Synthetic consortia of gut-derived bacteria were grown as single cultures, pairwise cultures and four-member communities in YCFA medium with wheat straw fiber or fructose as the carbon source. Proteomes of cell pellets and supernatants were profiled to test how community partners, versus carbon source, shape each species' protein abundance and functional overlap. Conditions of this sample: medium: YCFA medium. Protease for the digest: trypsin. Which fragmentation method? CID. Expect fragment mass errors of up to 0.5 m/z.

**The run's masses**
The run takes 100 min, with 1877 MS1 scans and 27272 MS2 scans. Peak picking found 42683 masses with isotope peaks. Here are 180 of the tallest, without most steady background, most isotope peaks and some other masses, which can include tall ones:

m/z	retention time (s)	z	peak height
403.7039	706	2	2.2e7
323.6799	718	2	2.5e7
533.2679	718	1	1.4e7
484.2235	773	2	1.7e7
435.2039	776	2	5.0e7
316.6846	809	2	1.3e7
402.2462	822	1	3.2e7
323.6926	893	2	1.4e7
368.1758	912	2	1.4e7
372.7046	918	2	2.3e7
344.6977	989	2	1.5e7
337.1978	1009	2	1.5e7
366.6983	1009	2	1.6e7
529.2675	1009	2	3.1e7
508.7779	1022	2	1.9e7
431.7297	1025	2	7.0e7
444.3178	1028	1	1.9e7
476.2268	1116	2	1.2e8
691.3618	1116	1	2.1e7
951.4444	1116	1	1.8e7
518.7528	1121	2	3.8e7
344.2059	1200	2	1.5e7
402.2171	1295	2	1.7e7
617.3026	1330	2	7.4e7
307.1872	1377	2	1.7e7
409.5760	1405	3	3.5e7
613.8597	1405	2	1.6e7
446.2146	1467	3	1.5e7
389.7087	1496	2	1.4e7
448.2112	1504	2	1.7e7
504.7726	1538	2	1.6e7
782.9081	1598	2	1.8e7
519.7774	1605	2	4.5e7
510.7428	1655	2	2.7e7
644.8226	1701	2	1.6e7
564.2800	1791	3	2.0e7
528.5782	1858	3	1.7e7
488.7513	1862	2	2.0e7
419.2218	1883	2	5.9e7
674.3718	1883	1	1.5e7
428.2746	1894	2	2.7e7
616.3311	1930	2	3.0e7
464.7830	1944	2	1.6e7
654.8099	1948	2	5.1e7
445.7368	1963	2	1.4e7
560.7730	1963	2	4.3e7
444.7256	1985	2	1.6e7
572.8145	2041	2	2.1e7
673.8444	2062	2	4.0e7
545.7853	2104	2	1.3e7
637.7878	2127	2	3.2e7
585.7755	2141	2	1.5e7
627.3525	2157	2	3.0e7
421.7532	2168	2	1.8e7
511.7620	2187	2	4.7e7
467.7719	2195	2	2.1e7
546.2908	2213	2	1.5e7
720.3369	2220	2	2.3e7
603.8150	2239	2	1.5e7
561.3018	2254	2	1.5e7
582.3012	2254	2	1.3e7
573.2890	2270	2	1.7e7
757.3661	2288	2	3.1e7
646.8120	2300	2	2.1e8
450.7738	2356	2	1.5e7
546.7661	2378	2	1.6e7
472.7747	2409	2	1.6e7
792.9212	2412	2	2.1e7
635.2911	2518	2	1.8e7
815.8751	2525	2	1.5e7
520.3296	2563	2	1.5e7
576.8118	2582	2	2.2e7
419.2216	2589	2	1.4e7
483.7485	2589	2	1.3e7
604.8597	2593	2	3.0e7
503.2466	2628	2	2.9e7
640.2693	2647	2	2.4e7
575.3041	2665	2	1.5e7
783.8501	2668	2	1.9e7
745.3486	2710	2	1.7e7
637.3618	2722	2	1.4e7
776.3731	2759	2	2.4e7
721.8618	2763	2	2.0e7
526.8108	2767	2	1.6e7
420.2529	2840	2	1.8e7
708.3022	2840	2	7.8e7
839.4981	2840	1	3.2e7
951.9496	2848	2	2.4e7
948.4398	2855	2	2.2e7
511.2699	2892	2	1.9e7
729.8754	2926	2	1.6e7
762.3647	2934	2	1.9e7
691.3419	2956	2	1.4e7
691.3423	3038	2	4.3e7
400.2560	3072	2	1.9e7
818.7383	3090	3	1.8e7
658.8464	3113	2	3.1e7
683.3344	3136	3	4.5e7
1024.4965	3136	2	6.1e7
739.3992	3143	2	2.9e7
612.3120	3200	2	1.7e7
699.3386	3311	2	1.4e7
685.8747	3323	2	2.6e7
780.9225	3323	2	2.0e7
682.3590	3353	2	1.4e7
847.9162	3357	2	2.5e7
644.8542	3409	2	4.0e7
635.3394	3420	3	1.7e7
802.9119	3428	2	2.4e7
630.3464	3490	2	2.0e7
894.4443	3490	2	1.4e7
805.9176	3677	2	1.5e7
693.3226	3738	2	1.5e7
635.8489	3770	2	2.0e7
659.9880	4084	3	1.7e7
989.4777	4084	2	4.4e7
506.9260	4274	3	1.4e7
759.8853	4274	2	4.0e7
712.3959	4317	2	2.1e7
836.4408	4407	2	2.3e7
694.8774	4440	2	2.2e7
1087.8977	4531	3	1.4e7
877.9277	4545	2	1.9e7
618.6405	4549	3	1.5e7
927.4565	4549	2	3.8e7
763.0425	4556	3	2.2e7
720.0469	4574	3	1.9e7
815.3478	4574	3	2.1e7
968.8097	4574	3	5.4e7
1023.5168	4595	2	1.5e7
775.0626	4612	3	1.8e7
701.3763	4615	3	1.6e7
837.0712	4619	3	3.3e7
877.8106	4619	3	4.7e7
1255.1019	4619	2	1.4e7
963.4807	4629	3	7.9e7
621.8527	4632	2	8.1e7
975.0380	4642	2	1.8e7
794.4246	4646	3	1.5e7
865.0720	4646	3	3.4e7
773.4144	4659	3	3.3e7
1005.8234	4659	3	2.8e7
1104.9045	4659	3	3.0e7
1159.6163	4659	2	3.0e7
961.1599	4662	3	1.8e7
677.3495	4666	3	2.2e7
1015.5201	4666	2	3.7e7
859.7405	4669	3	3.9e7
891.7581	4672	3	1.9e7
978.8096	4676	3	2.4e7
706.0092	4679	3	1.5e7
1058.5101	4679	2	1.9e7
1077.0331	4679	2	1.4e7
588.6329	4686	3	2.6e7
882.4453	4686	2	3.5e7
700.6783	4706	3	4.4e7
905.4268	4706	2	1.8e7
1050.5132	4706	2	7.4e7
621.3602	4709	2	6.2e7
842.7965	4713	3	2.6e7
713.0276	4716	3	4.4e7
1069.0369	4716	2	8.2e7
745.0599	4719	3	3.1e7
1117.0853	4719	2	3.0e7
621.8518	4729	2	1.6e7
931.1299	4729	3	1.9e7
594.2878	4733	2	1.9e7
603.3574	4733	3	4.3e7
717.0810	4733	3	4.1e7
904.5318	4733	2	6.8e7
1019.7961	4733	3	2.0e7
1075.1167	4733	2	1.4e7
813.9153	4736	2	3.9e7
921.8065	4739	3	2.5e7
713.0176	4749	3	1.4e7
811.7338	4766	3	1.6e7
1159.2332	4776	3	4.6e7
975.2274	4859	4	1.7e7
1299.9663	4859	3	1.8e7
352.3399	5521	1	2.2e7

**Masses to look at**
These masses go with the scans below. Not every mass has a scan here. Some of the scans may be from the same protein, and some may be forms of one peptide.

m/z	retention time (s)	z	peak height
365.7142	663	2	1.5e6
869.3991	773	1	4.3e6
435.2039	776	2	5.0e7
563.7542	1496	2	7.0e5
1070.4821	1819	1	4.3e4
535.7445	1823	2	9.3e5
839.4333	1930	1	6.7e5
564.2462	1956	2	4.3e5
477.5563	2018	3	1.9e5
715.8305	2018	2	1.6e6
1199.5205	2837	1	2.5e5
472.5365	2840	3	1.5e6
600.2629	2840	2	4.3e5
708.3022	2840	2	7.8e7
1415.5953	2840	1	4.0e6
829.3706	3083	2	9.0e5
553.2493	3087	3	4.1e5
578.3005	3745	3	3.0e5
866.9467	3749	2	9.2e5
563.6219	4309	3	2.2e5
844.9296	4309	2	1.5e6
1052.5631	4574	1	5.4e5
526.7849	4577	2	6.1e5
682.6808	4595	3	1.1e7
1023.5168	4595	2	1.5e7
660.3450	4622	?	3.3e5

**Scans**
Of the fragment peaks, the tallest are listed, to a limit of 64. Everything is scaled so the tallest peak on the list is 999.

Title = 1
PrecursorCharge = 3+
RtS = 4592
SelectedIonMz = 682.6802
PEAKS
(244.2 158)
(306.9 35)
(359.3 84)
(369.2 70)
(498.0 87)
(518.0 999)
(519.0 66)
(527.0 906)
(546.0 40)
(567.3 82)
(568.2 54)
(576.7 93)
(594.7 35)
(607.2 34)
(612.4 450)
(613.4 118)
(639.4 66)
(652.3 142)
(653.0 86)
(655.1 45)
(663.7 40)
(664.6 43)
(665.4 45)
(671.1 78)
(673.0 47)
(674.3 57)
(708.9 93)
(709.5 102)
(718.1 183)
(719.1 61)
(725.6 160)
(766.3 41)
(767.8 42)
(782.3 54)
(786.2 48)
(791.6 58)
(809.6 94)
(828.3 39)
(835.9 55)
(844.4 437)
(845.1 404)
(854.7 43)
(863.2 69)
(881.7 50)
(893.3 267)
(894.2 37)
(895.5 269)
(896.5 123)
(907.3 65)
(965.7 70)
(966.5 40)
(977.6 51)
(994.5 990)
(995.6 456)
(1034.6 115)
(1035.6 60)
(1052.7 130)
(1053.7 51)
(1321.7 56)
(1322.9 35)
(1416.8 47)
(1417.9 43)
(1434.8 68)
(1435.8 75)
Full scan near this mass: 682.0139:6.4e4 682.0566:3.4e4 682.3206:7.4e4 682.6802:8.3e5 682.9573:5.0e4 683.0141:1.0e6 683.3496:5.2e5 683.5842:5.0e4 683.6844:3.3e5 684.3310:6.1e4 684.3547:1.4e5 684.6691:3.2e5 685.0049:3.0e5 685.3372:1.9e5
Candidate sequences:
- IPM[Oxidation]FNFEVPTELPGVDPK (almost certain, 99%)
From: Phosphoenolpyruvate carboxykinase (ATP) (pckA, A0A1M6AEM9, Butyrivibrio fibrisolvens)
Fragment matches: y_10-H2O^2 = 518.0; b_8 = 994.5; y_10^2 = 527.0; b_8 isotope = 995.6; y_6 = 612.4; b_15^2 = 844.4; y_15^2 = 845.1; b_7 = 895.5; b_12^2 = 718.1; y_7 = 725.6; y_2 = 244.2; b_11-H2O^2 = 652.3; y_10 = 1052.7; b_7 isotope = 896.5; y_6 isotope = 613.4; y_10-H2O = 1034.6; b_12-H2O^2 = 708.9; y_11^2 = 576.7; b_8^2 = 498.0; y_3 = 359.3; y_11-H2O^2 = 567.3; b_12 isotope = 1435.8; b_12 = 1434.8; b_11 = 1321.7; y_10 isotope = 1053.7; b_12-H2O = 1416.8; b_12-H2O isotope = 1417.9; b_11 isotope = 1322.9; y_6^2 = 306.9

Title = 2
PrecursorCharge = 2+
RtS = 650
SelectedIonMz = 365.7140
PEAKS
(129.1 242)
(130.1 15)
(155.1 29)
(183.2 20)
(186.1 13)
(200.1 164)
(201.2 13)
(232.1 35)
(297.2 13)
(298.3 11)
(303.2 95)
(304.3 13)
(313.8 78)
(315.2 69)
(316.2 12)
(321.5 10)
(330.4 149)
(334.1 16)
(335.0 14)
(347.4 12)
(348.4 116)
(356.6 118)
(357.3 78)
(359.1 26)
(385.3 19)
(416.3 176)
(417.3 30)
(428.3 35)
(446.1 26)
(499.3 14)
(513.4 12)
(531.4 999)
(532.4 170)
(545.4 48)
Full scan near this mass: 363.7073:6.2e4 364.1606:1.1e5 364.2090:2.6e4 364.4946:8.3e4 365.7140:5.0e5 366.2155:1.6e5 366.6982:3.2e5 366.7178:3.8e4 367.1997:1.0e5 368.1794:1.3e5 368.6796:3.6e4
Candidate sequences:
- AKDLAGR (almost certain, 99%)
From: Phosphoenolpyruvate carboxykinase (ATP) (pckA, A0A1M6AEM9, Butyrivibrio fibrisolvens)
Fragment matches: y_5 = 531.4; y_4 = 416.3; y_5 isotope = 532.4; b_2 = 200.1; y_6^2 = 330.4; precursor-H2O^2 = 356.6; y_3 = 303.2; b_3 = 315.2; b_4 = 428.3; y_2 = 232.1; y_4 isotope = 417.3; b_2-NH3 = 183.2

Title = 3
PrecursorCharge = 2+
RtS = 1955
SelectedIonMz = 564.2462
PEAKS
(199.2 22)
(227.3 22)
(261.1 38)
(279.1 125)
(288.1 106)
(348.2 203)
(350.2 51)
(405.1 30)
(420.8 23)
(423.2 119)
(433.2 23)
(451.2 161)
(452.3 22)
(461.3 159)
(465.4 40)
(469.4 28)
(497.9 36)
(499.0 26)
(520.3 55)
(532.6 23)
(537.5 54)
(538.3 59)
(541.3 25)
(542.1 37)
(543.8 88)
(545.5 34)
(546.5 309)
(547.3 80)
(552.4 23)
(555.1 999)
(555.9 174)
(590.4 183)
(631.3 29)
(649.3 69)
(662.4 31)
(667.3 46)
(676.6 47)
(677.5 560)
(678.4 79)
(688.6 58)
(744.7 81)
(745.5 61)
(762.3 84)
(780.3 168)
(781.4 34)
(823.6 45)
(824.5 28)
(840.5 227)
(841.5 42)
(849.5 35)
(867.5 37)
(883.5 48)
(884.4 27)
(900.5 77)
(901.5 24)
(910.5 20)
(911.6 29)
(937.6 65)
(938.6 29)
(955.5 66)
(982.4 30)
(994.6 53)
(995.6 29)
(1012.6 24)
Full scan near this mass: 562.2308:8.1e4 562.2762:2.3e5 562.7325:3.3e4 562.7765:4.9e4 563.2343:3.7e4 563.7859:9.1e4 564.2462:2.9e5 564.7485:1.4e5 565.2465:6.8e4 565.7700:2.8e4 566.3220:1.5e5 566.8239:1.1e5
Candidate sequences:
- N[Deamidated]GDYSELSNK (almost certain, 99%)
From: GDSL-like Lipase/Acylhydrolase (SAMN02745229_02751, A0A1M5ZVW0, Butyrivibrio fibrisolvens)
Fragment matches: precursor-H2O^2 = 555.1; y_6 = 677.5; y_7 = 840.5; y_3 = 348.2; y_5 = 590.4; b_7 = 780.3; b_4 = 451.2; y_4 = 461.3; a_4 = 423.2; b_3 = 288.1; b_7-H2O = 762.3; y_6 isotope = 678.4; b_6-H2O = 649.3; y_8 = 955.5; b_5 = 538.3; b_5-H2O = 520.3; b_6 = 667.3; y_7 isotope = 841.5; y_2 = 261.1; b_8 = 867.5; b_7 isotope = 781.4; y_9 = 1012.6; y_7^2 = 420.8; b_4-H2O = 433.2; b_4 isotope = 452.3

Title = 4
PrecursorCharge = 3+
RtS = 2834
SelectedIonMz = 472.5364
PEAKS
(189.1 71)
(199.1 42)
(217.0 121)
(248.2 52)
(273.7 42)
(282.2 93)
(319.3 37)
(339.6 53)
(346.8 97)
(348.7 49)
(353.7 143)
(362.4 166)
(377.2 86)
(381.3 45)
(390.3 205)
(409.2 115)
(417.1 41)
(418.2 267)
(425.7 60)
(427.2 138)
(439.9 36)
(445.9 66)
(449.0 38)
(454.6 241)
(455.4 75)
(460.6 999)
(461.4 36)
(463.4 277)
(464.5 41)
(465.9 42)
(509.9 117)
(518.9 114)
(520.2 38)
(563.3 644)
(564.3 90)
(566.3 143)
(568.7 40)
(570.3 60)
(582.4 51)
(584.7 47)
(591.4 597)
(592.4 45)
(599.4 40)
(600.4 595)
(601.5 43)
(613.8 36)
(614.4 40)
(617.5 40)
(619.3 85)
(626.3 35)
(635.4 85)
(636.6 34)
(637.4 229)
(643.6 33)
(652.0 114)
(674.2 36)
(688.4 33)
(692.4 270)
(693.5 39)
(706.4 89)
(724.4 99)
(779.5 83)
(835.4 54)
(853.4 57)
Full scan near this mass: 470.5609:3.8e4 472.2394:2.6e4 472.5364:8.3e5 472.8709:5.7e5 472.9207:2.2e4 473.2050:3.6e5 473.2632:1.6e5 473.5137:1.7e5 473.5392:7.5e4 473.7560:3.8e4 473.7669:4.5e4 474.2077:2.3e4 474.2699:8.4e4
Candidate sequences:
- DTYADASEWETK (almost certain, 99%)
From: Phosphoenolpyruvate carboxykinase (ATP) (pckA, A0A1M6AEM9, Butyrivibrio fibrisolvens)
Fragment matches: y_4 = 563.3; y_10-H2O^2 = 591.4; y_10^2 = 600.4; y_5 = 692.4; b_8-H2O^2 = 418.2; b_6 = 637.4; y_6^2 = 390.3; b_5 = 566.3; b_7-H2O^2 = 353.7; b_8^2 = 427.2; b_2 = 217.0; y_9-H2O^2 = 509.9; y_9^2 = 518.9; b_7 = 724.4; y_5^2 = 346.8; y_4^2 = 282.2; y_4 isotope = 564.3; y_3 = 377.2; b_11^2 = 635.4; b_6-H2O = 619.3; y_6 = 779.5; b_8 = 853.4; b_8-H2O = 835.4; y_2 = 248.2; b_2-H2O = 199.1; y_5 isotope = 693.5; b_6^2 = 319.3

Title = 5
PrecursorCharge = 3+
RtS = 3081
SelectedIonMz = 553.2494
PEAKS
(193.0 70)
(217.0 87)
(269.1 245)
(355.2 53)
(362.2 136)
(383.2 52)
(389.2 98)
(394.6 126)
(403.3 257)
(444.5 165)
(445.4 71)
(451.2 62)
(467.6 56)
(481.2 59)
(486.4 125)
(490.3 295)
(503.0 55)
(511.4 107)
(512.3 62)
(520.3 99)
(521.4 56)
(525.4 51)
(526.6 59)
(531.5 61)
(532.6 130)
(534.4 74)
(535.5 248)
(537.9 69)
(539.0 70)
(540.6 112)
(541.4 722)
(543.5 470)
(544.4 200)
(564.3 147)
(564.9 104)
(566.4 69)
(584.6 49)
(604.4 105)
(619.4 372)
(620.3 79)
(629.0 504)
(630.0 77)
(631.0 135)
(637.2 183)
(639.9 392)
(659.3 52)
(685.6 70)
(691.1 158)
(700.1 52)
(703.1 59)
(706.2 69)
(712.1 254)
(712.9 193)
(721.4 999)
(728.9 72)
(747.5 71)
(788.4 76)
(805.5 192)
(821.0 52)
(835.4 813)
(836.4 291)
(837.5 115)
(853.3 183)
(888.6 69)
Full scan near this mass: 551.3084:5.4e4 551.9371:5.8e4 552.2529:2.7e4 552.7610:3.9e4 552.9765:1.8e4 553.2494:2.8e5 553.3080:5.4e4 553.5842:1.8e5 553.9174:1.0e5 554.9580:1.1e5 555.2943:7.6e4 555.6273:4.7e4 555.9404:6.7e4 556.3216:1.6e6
Relative to scan 4, this peptide measures about 242.14 Da heavier. The peaks in common include scan 4's b_2, b_5, b_6 and b_8. Shifted by that mass, divided by the ion's charge: that scan's y_2 to 490.3 (y_4 here), y_3 to 619.4 (y_5 here), y_4 to 805.5 (y_6 here), y_9^2 to 639.9 (y_11^2 here), y_10^2 to 721.4 (y_12^2 here).
Candidate sequences:
- DTYADASEWETK[Carbamyl]AK (highly likely, 85%)
From: Phosphoenolpyruvate carboxykinase (ATP) (pckA, A0A1M6AEM9, Butyrivibrio fibrisolvens)
Fragment matches: y_12^2 = 721.4; y_11^2 = 639.9; y_5 = 619.4; y_4 = 490.3; y_6^2 or y_10^3 = 403.3; y_6 = 805.5; b_6 = 637.2; b_8 = 853.3; b_3-H2O = 362.2; y_11-H2O^2 = 631.0; y_8^2 or b_9-H2O^2 = 511.4; y_10^2 = 604.4; b_9^2 = 520.3; y_3 = 389.2; b_2 = 217.0; y_5 isotope = 620.3; y_6-NH3 = 788.4; b_5 = 566.4; b_7-H2O = 706.2; b_4 = 451.2

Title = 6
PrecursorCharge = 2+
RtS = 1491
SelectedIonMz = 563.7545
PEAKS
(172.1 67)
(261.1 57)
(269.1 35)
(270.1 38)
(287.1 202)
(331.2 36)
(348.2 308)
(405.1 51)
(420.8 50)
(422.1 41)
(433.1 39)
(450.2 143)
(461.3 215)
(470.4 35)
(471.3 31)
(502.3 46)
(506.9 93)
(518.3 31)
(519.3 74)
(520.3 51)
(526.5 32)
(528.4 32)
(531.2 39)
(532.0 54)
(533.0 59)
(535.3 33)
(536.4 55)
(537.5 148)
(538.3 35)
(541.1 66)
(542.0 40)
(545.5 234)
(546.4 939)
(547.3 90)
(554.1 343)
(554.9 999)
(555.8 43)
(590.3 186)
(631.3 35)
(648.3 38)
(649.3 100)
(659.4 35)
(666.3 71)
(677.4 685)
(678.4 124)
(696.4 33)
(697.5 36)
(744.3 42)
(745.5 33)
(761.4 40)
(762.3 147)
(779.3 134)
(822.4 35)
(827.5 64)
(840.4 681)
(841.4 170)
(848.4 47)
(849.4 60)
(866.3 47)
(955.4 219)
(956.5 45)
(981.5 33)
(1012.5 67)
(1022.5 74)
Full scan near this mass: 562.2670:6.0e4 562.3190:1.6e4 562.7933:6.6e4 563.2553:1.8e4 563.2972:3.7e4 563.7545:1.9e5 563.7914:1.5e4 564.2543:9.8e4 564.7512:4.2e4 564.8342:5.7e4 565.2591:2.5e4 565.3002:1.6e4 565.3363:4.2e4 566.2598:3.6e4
Relative to scan 3, the neutral mass is about 0.98 Da lighter. Recurring here: that scan's y_3, y_4, y_5, y_6, y_7, y_7^2, y_8 and y_9.
Candidate sequences:
- NGDYSELSNK (almost certain, 99%)
From: GDSL-like Lipase/Acylhydrolase (SAMN02745229_02751, A0A1M5ZVW0, Butyrivibrio fibrisolvens)
Fragment matches: precursor-H2O^2 = 554.9; y_6 = 677.4; y_7 = 840.4; y_3 = 348.2; y_8 = 955.4; y_4 = 461.3; b_3 = 287.1; y_5 = 590.3; y_7 isotope = 841.4; b_7-NH3 = 762.3; b_4 = 450.2; b_7 = 779.3; y_6 isotope = 678.4; b_6-NH3 = 649.3; y_9^2 = 506.9; b_5-H2O = 519.3; b_6 = 666.3; b_2 = 172.1; y_9 = 1012.5; b_8-NH3 = 849.4; y_2 = 261.1; y_7^2 = 420.8; b_8-H2O = 848.4; y_8 isotope = 956.5; a_4 = 422.1; b_7-H2O = 761.4; b_4-NH3 = 433.1; b_6-H2O = 648.3; b_3-NH3 = 270.1; y_3-NH3 = 331.2; y_6-H2O = 659.4; b_3-H2O = 269.1; y_7-H2O = 822.4

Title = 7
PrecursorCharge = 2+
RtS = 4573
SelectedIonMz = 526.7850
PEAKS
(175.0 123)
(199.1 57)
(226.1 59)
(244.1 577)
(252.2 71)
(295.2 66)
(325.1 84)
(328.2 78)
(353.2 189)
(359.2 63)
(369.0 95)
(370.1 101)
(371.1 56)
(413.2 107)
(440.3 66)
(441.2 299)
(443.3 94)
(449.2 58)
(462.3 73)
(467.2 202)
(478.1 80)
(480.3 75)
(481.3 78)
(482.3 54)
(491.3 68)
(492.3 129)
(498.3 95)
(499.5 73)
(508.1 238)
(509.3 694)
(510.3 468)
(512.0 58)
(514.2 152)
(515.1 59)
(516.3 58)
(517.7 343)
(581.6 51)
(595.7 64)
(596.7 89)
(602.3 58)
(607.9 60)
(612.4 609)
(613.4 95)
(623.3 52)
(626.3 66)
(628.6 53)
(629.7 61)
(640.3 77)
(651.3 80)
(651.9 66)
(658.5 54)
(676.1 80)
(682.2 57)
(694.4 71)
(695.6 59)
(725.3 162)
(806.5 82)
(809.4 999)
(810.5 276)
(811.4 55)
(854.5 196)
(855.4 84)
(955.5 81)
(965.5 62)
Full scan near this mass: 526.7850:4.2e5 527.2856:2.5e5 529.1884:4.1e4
Relative to scan 1, this peptide measures about 993.46 Da lighter. Recurring here: scan 1's y_2, y_3, y_6 and y_7. Shifted by that mass: that scan's b_11 to 328.2 (b_3 here), b_12 to 441.2 (b_4 here).
Candidate sequences:
- PTELPGVDPK (almost certain, 99%)
From: Phosphoenolpyruvate carboxykinase (ATP) (pckA, A0A1M6AEM9, Butyrivibrio fibrisolvens)
Fragment matches: b_8 = 809.4; y_6 = 612.4; y_2 = 244.1; precursor-H2O^2 = 517.7; b_4 = 441.2; b_8 isotope = 810.5; y_8 = 854.5; y_7 = 725.3; a_4 = 413.2; y_6 isotope = 613.4; y_5-NH3 = 498.3; y_8 isotope = 855.4; y_9 = 955.5; b_3 = 328.2; b_7 = 694.4; y_4-H2O = 440.3; y_3 = 359.2; y_2-H2O = 226.1; b_2 = 199.1

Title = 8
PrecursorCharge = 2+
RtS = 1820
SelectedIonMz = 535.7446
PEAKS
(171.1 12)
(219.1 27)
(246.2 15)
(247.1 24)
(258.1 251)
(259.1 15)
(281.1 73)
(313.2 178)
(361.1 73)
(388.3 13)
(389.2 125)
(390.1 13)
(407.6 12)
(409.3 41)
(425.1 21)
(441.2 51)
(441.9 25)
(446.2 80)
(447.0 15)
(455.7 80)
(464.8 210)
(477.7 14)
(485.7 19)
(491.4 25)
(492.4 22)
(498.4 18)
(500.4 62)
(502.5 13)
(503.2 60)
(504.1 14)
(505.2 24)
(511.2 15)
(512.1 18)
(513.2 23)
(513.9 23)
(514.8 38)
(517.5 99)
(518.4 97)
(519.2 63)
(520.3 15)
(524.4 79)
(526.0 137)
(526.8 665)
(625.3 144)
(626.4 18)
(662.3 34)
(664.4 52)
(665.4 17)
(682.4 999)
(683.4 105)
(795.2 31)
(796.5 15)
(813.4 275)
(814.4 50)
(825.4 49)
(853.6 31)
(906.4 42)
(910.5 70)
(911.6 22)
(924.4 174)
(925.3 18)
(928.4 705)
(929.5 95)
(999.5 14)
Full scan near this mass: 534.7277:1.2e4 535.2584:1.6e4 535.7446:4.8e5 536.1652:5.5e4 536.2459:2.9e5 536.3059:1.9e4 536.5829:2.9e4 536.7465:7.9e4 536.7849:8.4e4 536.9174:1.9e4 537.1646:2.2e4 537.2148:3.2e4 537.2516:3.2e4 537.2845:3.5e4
Candidate sequences:
- AADMGTDYVK (almost certain, 99%)
From: GDSL-like Lipase/Acylhydrolase (SAMN02745229_02751, A0A1M5ZVW0, Butyrivibrio fibrisolvens)
Fragment matches: y_6 = 682.4; y_8 = 928.4; precursor-H2O^2 = 526.8; y_7 = 813.4; b_3 = 258.1; y_8^2 = 464.8; y_5^2 = 313.2; b_9 = 924.4; y_5 = 625.3; b_4 = 389.2; y_6 isotope = 683.4; y_8 isotope = 929.5; b_5 = 446.2; y_4 = 524.4; a_4 = 361.1; y_8-H2O = 910.5; y_9^2 = 500.4; y_6-H2O = 664.4; y_7 isotope = 814.4; b_8 = 825.4; b_9-H2O = 906.4; y_3 = 409.3; b_7 = 662.3; y_8-H2O isotope = 911.6; y_5 isotope = 626.4; b_9 isotope = 925.3; y_2 = 246.2; b_4 isotope = 390.1

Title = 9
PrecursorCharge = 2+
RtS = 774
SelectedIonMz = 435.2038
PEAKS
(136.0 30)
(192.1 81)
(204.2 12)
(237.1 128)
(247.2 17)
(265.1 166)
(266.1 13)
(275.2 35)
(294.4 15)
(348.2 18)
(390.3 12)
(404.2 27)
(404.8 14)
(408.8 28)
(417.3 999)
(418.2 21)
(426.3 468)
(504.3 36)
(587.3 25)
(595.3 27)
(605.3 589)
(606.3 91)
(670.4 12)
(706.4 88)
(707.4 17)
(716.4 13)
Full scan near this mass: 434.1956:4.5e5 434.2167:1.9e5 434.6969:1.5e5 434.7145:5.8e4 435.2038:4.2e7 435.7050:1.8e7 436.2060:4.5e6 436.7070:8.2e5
Candidate sequences:
- YTTNDAGK (almost certain, 99%)
From: Phosphoenolpyruvate carboxykinase (ATP) (pckA, A0A1M6AEM9, Butyrivibrio fibrisolvens)
Fragment matches: y_6 = 605.3; precursor-H2O^2 = 426.3; b_2 = 265.1; a_2 = 237.1; y_6 isotope = 606.3; y_7 = 706.4; y_5 = 504.3; y_3 = 275.2; b_5 = 595.3; y_6-H2O = 587.3; b_3-H2O = 348.2; b_2-H2O = 247.2; y_7 isotope = 707.4; y_2 = 204.2

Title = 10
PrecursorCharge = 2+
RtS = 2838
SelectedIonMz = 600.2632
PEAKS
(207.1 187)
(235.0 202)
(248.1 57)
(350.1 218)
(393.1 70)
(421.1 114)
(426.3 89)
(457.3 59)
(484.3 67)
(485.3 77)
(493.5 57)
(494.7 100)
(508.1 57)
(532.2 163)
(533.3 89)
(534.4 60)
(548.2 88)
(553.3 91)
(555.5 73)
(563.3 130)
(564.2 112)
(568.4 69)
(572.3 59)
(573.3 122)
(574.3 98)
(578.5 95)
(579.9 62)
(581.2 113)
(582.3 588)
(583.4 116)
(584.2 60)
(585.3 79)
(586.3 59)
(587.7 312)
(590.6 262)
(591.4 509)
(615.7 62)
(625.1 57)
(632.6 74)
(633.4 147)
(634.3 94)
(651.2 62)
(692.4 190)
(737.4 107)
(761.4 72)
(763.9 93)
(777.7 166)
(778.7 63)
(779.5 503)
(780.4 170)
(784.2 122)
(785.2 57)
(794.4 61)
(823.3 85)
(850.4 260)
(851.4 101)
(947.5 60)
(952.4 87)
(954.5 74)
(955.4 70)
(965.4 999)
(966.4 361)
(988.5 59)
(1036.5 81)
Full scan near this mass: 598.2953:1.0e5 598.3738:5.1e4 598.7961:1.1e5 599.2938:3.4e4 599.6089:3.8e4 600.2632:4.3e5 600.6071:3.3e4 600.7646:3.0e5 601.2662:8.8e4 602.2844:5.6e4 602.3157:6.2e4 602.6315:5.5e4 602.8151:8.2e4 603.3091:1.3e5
Compared with scan 4, this peptide measures about 216.08 Da lighter. The two peak together, so the shorter may have broken off the longer in the ion source. The peaks in common include that scan's y_2, y_4, y_5 and y_6. Shifted by that mass: that scan's b_5 to 350.1 (b_3 here), b_6 to 421.1 (b_4 here), b_7 to 508.1 (b_5 here).
Candidate sequences:
- YADASEWETK (almost certain, 99%)
From: Phosphoenolpyruvate carboxykinase (ATP) (pckA, A0A1M6AEM9, Butyrivibrio fibrisolvens)
Fragment matches: y_8 = 965.4; precursor-H2O^2 = 591.4; y_6 = 779.5; y_8 isotope = 966.4; y_7 = 850.4; b_3 = 350.1; b_2 = 235.0; y_5 = 692.4; a_2 = 207.1; y_6 isotope = 780.4; y_4 = 563.3; b_4 = 421.1; y_7 isotope = 851.4; b_8 = 952.4; b_7 = 823.3; y_9 = 1036.5; y_6-H2O = 761.4; y_8-H2O = 947.5; y_2 = 248.1; b_5 = 508.1

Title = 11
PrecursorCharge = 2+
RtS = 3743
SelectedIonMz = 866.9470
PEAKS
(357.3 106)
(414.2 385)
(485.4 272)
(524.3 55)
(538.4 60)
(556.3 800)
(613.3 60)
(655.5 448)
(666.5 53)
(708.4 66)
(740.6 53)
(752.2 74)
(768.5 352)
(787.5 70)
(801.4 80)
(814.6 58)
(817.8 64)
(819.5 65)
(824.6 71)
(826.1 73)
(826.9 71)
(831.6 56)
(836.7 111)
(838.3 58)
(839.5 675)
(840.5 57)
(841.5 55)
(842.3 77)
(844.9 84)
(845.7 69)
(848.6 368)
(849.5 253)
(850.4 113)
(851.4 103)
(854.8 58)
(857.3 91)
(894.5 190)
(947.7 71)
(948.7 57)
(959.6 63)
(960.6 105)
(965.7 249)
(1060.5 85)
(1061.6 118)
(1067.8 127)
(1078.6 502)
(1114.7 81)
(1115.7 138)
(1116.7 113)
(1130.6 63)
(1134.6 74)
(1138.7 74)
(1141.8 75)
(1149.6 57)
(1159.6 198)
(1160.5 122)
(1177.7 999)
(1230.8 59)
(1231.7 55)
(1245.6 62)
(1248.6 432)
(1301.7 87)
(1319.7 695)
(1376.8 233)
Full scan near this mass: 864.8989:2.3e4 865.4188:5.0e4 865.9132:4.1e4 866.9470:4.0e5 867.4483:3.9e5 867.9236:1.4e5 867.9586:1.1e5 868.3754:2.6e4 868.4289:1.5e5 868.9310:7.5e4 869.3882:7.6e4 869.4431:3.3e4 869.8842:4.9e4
Candidate sequences:
- YTTNDAGK[Carbamyl]ALVAAGPQL (highly likely, 90%)
From: Phosphoenolpyruvate carboxykinase (ATP) (pckA, A0A1M6AEM9, Butyrivibrio fibrisolvens)
Fragment matches: b_11 = 1177.7; y_6 = 556.3; b_13 = 1319.7; y_9 = 839.5; b_10 = 1078.6; y_7 = 655.5; b_12 = 1248.6; y_4 = 414.2; y_8 = 768.5; y_5 = 485.4; b_14 = 1376.8; b_11-H2O = 1159.6; b_8 = 894.5; y_11 = 1067.8; b_11-H2O isotope = 1160.5; b_10-NH3 = 1061.6; y_3 = 357.3; b_13-H2O = 1301.7; b_10-H2O = 1060.5; y_12 = 1138.7; y_6-H2O = 538.4; b_12-H2O = 1230.8; y_9 isotope = 840.5

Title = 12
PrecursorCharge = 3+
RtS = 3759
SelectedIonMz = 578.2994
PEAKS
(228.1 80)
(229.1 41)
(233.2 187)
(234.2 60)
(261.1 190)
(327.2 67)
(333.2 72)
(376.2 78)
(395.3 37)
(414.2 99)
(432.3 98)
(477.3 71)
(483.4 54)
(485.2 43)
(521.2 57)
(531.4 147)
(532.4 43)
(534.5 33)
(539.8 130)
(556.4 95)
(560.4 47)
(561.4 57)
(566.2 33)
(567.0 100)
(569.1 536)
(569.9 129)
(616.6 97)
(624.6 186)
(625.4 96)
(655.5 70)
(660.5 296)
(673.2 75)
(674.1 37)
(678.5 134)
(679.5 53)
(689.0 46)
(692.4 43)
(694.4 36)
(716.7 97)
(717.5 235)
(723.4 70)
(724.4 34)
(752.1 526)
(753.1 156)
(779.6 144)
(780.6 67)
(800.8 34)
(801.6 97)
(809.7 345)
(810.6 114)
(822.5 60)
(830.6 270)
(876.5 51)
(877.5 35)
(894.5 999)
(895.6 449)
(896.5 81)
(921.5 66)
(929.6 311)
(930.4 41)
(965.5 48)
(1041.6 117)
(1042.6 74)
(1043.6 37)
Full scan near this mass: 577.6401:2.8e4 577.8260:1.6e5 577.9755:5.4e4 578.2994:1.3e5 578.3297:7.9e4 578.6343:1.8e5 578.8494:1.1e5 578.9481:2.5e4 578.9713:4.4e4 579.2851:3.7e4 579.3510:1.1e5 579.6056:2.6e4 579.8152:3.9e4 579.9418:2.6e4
The same neutral mass as scan 11, at another charge and at about the same time. The peaks in common include that scan's b_8, y_4, y_5, y_6 and y_7.
Candidate sequences:
- YTTNDAGK[Carbamyl]ALVAAGPQL (about even, 60%)
From: Phosphoenolpyruvate carboxykinase (ATP) (pckA, A0A1M6AEM9, Butyrivibrio fibrisolvens), if the peptide is right
Fragment matches: b_8 = 894.5; b_8 isotope = 895.6; b_13^2 = 660.5; b_10^2 = 539.8; y_4 = 414.2; b_16^2 = 801.6; y_6 = 556.4; b_7 = 723.4; y_7 = 655.5; b_9^2 = 483.4; b_9 = 965.5; b_14^2 = 689.0; y_5 = 485.2; b_7 isotope = 724.4; y_11^2 = 534.5

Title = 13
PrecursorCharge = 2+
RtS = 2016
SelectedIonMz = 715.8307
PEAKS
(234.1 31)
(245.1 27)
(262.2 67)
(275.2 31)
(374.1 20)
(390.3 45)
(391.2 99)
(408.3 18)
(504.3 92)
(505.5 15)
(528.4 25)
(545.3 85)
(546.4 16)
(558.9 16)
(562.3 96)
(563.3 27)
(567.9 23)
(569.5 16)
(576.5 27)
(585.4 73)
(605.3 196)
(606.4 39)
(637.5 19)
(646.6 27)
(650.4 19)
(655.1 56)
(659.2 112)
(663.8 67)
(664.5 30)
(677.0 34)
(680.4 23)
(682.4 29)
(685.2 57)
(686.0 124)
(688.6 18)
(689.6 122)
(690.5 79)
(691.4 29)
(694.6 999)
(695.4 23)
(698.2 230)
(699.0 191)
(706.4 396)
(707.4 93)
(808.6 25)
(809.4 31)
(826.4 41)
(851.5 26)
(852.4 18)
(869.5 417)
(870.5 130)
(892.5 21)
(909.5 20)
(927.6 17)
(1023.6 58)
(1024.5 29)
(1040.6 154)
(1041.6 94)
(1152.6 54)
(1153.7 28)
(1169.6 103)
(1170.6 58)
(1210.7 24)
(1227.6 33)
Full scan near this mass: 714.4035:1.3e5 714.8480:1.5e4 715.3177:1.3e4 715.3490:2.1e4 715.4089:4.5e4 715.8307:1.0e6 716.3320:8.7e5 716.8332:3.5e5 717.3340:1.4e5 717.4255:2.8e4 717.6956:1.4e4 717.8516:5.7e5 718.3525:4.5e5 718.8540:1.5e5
Relative to scan 9, this peptide measures about 561.25 Da heavier. Shared peaks include that scan's y_3, y_5, y_6 and y_7. Shifted by that mass: that scan's b_2 to 826.4 (b_6 here).
Candidate sequences:
- NFEK[Carbamyl]YTTNDAGK (highly likely, 90%)
From: Phosphoenolpyruvate carboxykinase (ATP) (pckA, A0A1M6AEM9, Butyrivibrio fibrisolvens)
Fragment matches: y_8 = 869.5; y_7 = 706.4; y_6 = 605.3; y_9 = 1040.6; y_8 isotope = 870.5; y_11^2 = 659.2; y_10 = 1169.6; b_3 = 391.2; b_4 = 562.3; b_8 = 1041.6; y_7 isotope = 707.4; y_5 = 504.3; b_4-NH3 = 545.3; y_10^2 = 585.4; b_2 = 262.2; y_10 isotope = 1170.6; y_10-NH3 = 1152.6; y_4 = 390.3; b_6 = 826.4; y_6 isotope = 606.4; b_10 = 1227.6; a_2 = 234.1; b_6-NH3 = 809.4; y_3 = 275.2; y_10-NH3 isotope = 1153.7; b_2-NH3 = 245.1; b_4 isotope = 563.3; y_8-H2O = 851.5; b_10-NH3 = 1210.7; b_3-NH3 = 374.1; b_7-H2O = 909.5; b_4-NH3 isotope = 546.4; y_5 isotope = 505.5

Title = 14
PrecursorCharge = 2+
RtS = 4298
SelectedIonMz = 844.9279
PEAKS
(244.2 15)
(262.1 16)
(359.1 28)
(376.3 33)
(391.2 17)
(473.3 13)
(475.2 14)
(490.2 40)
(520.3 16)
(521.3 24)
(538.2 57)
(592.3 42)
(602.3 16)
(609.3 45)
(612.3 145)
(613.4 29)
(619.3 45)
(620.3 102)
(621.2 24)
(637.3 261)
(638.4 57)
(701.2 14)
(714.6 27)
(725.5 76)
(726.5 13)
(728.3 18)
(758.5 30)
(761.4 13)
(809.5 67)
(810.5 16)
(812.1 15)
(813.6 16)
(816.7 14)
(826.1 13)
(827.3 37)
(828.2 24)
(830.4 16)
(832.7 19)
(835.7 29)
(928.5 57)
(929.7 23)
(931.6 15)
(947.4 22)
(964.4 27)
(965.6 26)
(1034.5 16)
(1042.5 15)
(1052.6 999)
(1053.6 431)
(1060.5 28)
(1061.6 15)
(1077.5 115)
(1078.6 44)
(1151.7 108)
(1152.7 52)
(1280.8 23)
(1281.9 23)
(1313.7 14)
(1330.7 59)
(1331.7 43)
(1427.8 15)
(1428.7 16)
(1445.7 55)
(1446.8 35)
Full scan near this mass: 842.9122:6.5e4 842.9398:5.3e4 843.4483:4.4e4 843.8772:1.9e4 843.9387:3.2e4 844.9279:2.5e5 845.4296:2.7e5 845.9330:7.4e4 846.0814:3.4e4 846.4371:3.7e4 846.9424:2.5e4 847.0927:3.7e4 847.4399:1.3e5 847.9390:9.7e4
Compared with scan 7, this peptide measures about 636.29 Da heavier. The peaks in common include scan 7's y_3, y_6 and y_7. Moved by the same mass: that scan's b_3 to 964.4 (b_8 here), b_4 to 1077.5 (b_9 here), b_7 to 1330.7 (b_12 here), b_8 to 1445.7 (b_13 here).
Candidate sequences:
- FNFEVPTELPGVDPK (almost certain, 99%)
From: Phosphoenolpyruvate carboxykinase (ATP) (pckA, A0A1M6AEM9, Butyrivibrio fibrisolvens)
Fragment matches: y_10 = 1052.6; y_10 isotope = 1053.6; b_5 = 637.3; y_6 = 612.3; b_9 = 1077.5; y_11 = 1151.7; b_5-NH3 = 620.3; y_7 = 725.5; b_12 = 1330.7; b_5 isotope = 638.4; b_4 = 538.2; b_13 = 1445.7; y_11 isotope = 1152.7; a_5 = 609.3; b_5-H2O = 619.3; b_9 isotope = 1078.6; b_12 isotope = 1331.7; b_13 isotope = 1446.8; y_6 isotope = 613.4; y_3 = 359.1; b_9-NH3 = 1060.5; y_13^2 = 714.6; b_8 = 964.4; b_4-NH3 = 521.3; b_5-NH3 isotope = 621.2; y_12 = 1280.8; b_8-NH3 = 947.4; b_3-H2O = 391.2; b_2 = 262.1; b_9-NH3 isotope = 1061.6; y_7 isotope = 726.5

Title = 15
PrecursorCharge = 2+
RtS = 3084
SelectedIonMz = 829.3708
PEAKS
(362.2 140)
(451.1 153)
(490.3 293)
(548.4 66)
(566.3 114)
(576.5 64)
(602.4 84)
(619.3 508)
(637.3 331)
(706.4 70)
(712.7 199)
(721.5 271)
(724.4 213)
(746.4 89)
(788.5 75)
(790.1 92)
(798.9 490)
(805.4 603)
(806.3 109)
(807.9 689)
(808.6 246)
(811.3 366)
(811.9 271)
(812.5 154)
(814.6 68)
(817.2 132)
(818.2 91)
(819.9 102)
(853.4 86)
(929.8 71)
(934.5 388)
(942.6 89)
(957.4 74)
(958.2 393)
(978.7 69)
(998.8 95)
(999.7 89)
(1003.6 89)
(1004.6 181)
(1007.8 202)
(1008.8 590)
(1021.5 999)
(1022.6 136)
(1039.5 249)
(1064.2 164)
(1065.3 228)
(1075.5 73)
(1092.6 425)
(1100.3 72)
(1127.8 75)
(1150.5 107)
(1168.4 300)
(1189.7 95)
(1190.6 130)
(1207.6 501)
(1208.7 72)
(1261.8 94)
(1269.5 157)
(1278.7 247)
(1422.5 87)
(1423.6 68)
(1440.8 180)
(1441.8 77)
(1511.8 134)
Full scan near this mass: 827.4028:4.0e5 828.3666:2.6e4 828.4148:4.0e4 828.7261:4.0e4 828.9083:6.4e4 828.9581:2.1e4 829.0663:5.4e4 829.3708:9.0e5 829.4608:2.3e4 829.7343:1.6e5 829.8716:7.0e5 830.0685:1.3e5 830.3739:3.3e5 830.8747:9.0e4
Same neutral mass as scan 5, at another charge and at about the same time. Recurring here: scan 5's b_4, b_5, b_6, b_8, y_4, y_6 and y_12^2.
Candidate sequences:
- DTYADASEWETK[Carbamyl]AK (highly likely, 90%)
From: Phosphoenolpyruvate carboxykinase (ATP) (pckA, A0A1M6AEM9, Butyrivibrio fibrisolvens)
Fragment matches: y_8 = 1021.5; y_6 = 805.4; y_5 or b_6-H2O = 619.3; y_10 = 1207.6; y_9 = 1092.6; y_7 = 934.5; b_6 = 637.3; b_10 = 1168.4; y_4 = 490.3; y_12^2 = 721.5; b_9 = 1039.5; y_11 = 1278.7; b_7 = 724.4; y_8-NH3 = 1004.6; b_12 = 1440.8; b_11 = 1269.5; b_4 = 451.1; b_3-H2O = 362.2; y_8 isotope = 1022.6; b_13 = 1511.8; y_10-NH3 = 1190.6; b_5 = 566.3; y_6 isotope = 806.3; b_10-H2O = 1150.5; y_10-H2O = 1189.7; y_8-H2O = 1003.6; b_8 = 853.4; y_5-NH3 = 602.4; y_6-NH3 = 788.5; y_9-NH3 = 1075.5; y_10 isotope = 1208.7; b_7-H2O = 706.4; b_5-H2O = 548.4

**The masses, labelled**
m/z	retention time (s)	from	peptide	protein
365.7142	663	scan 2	AKDLAGR	pckA
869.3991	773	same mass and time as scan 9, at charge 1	YTTNDAGK	pckA
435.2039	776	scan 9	YTTNDAGK	pckA
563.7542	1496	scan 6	NGDYSELSNK	GDSL-like Lipase/Acylhydrolase (A0A1M5ZVW0)
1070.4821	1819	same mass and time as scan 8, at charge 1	AADMGTDYVK	GDSL-like Lipase/Acylhydrolase (A0A1M5ZVW0)
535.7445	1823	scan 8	AADMGTDYVK	GDSL-like Lipase/Acylhydrolase (A0A1M5ZVW0)
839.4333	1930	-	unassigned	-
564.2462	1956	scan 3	N[Deamidated]GDYSELSNK	GDSL-like Lipase/Acylhydrolase (A0A1M5ZVW0)
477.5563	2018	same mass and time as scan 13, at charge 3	NFEK[Carbamyl]YTTNDAGK	pckA
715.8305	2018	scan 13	NFEK[Carbamyl]YTTNDAGK	pckA
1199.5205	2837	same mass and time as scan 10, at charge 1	YADASEWETK	pckA
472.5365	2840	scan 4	DTYADASEWETK	pckA
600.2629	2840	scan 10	YADASEWETK	pckA
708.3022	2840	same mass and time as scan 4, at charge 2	DTYADASEWETK	pckA
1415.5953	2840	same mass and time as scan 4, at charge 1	DTYADASEWETK	pckA
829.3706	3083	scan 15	DTYADASEWETK[Carbamyl]AK	pckA
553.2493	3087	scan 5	DTYADASEWETK[Carbamyl]AK	pckA
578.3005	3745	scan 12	YTTNDAGK[Carbamyl]ALVAAGPQL (uncertain)	pckA, if the peptide is right
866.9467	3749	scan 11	YTTNDAGK[Carbamyl]ALVAAGPQL	pckA
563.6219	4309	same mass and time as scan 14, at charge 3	FNFEVPTELPGVDPK	pckA
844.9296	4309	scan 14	FNFEVPTELPGVDPK	pckA
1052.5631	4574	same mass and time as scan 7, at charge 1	PTELPGVDPK	pckA
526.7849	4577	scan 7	PTELPGVDPK	pckA
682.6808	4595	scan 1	IPM[Oxidation]FNFEVPTELPGVDPK	pckA
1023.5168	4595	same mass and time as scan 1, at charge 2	IPM[Oxidation]FNFEVPTELPGVDPK	pckA
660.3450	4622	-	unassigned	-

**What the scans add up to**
- Scans 1, 2, 4, 5, 7, 9, 10, 11, 13, 14 and 15: 10 peptides of Phosphoenolpyruvate carboxykinase (ATP) (pckA, A0A1M6AEM9, Butyrivibrio fibrisolvens). These scans cover residues 472-489, 495-513 and 517-537 of its 537 residues. Scan 12 may belong here too.
- Scans 3, 6 and 8: 2 peptides of GDSL-like Lipase/Acylhydrolase (SAMN02745229_02751, A0A1M5ZVW0, Butyrivibrio fibrisolvens). These scans cover residues 152-171 of its 338 residues.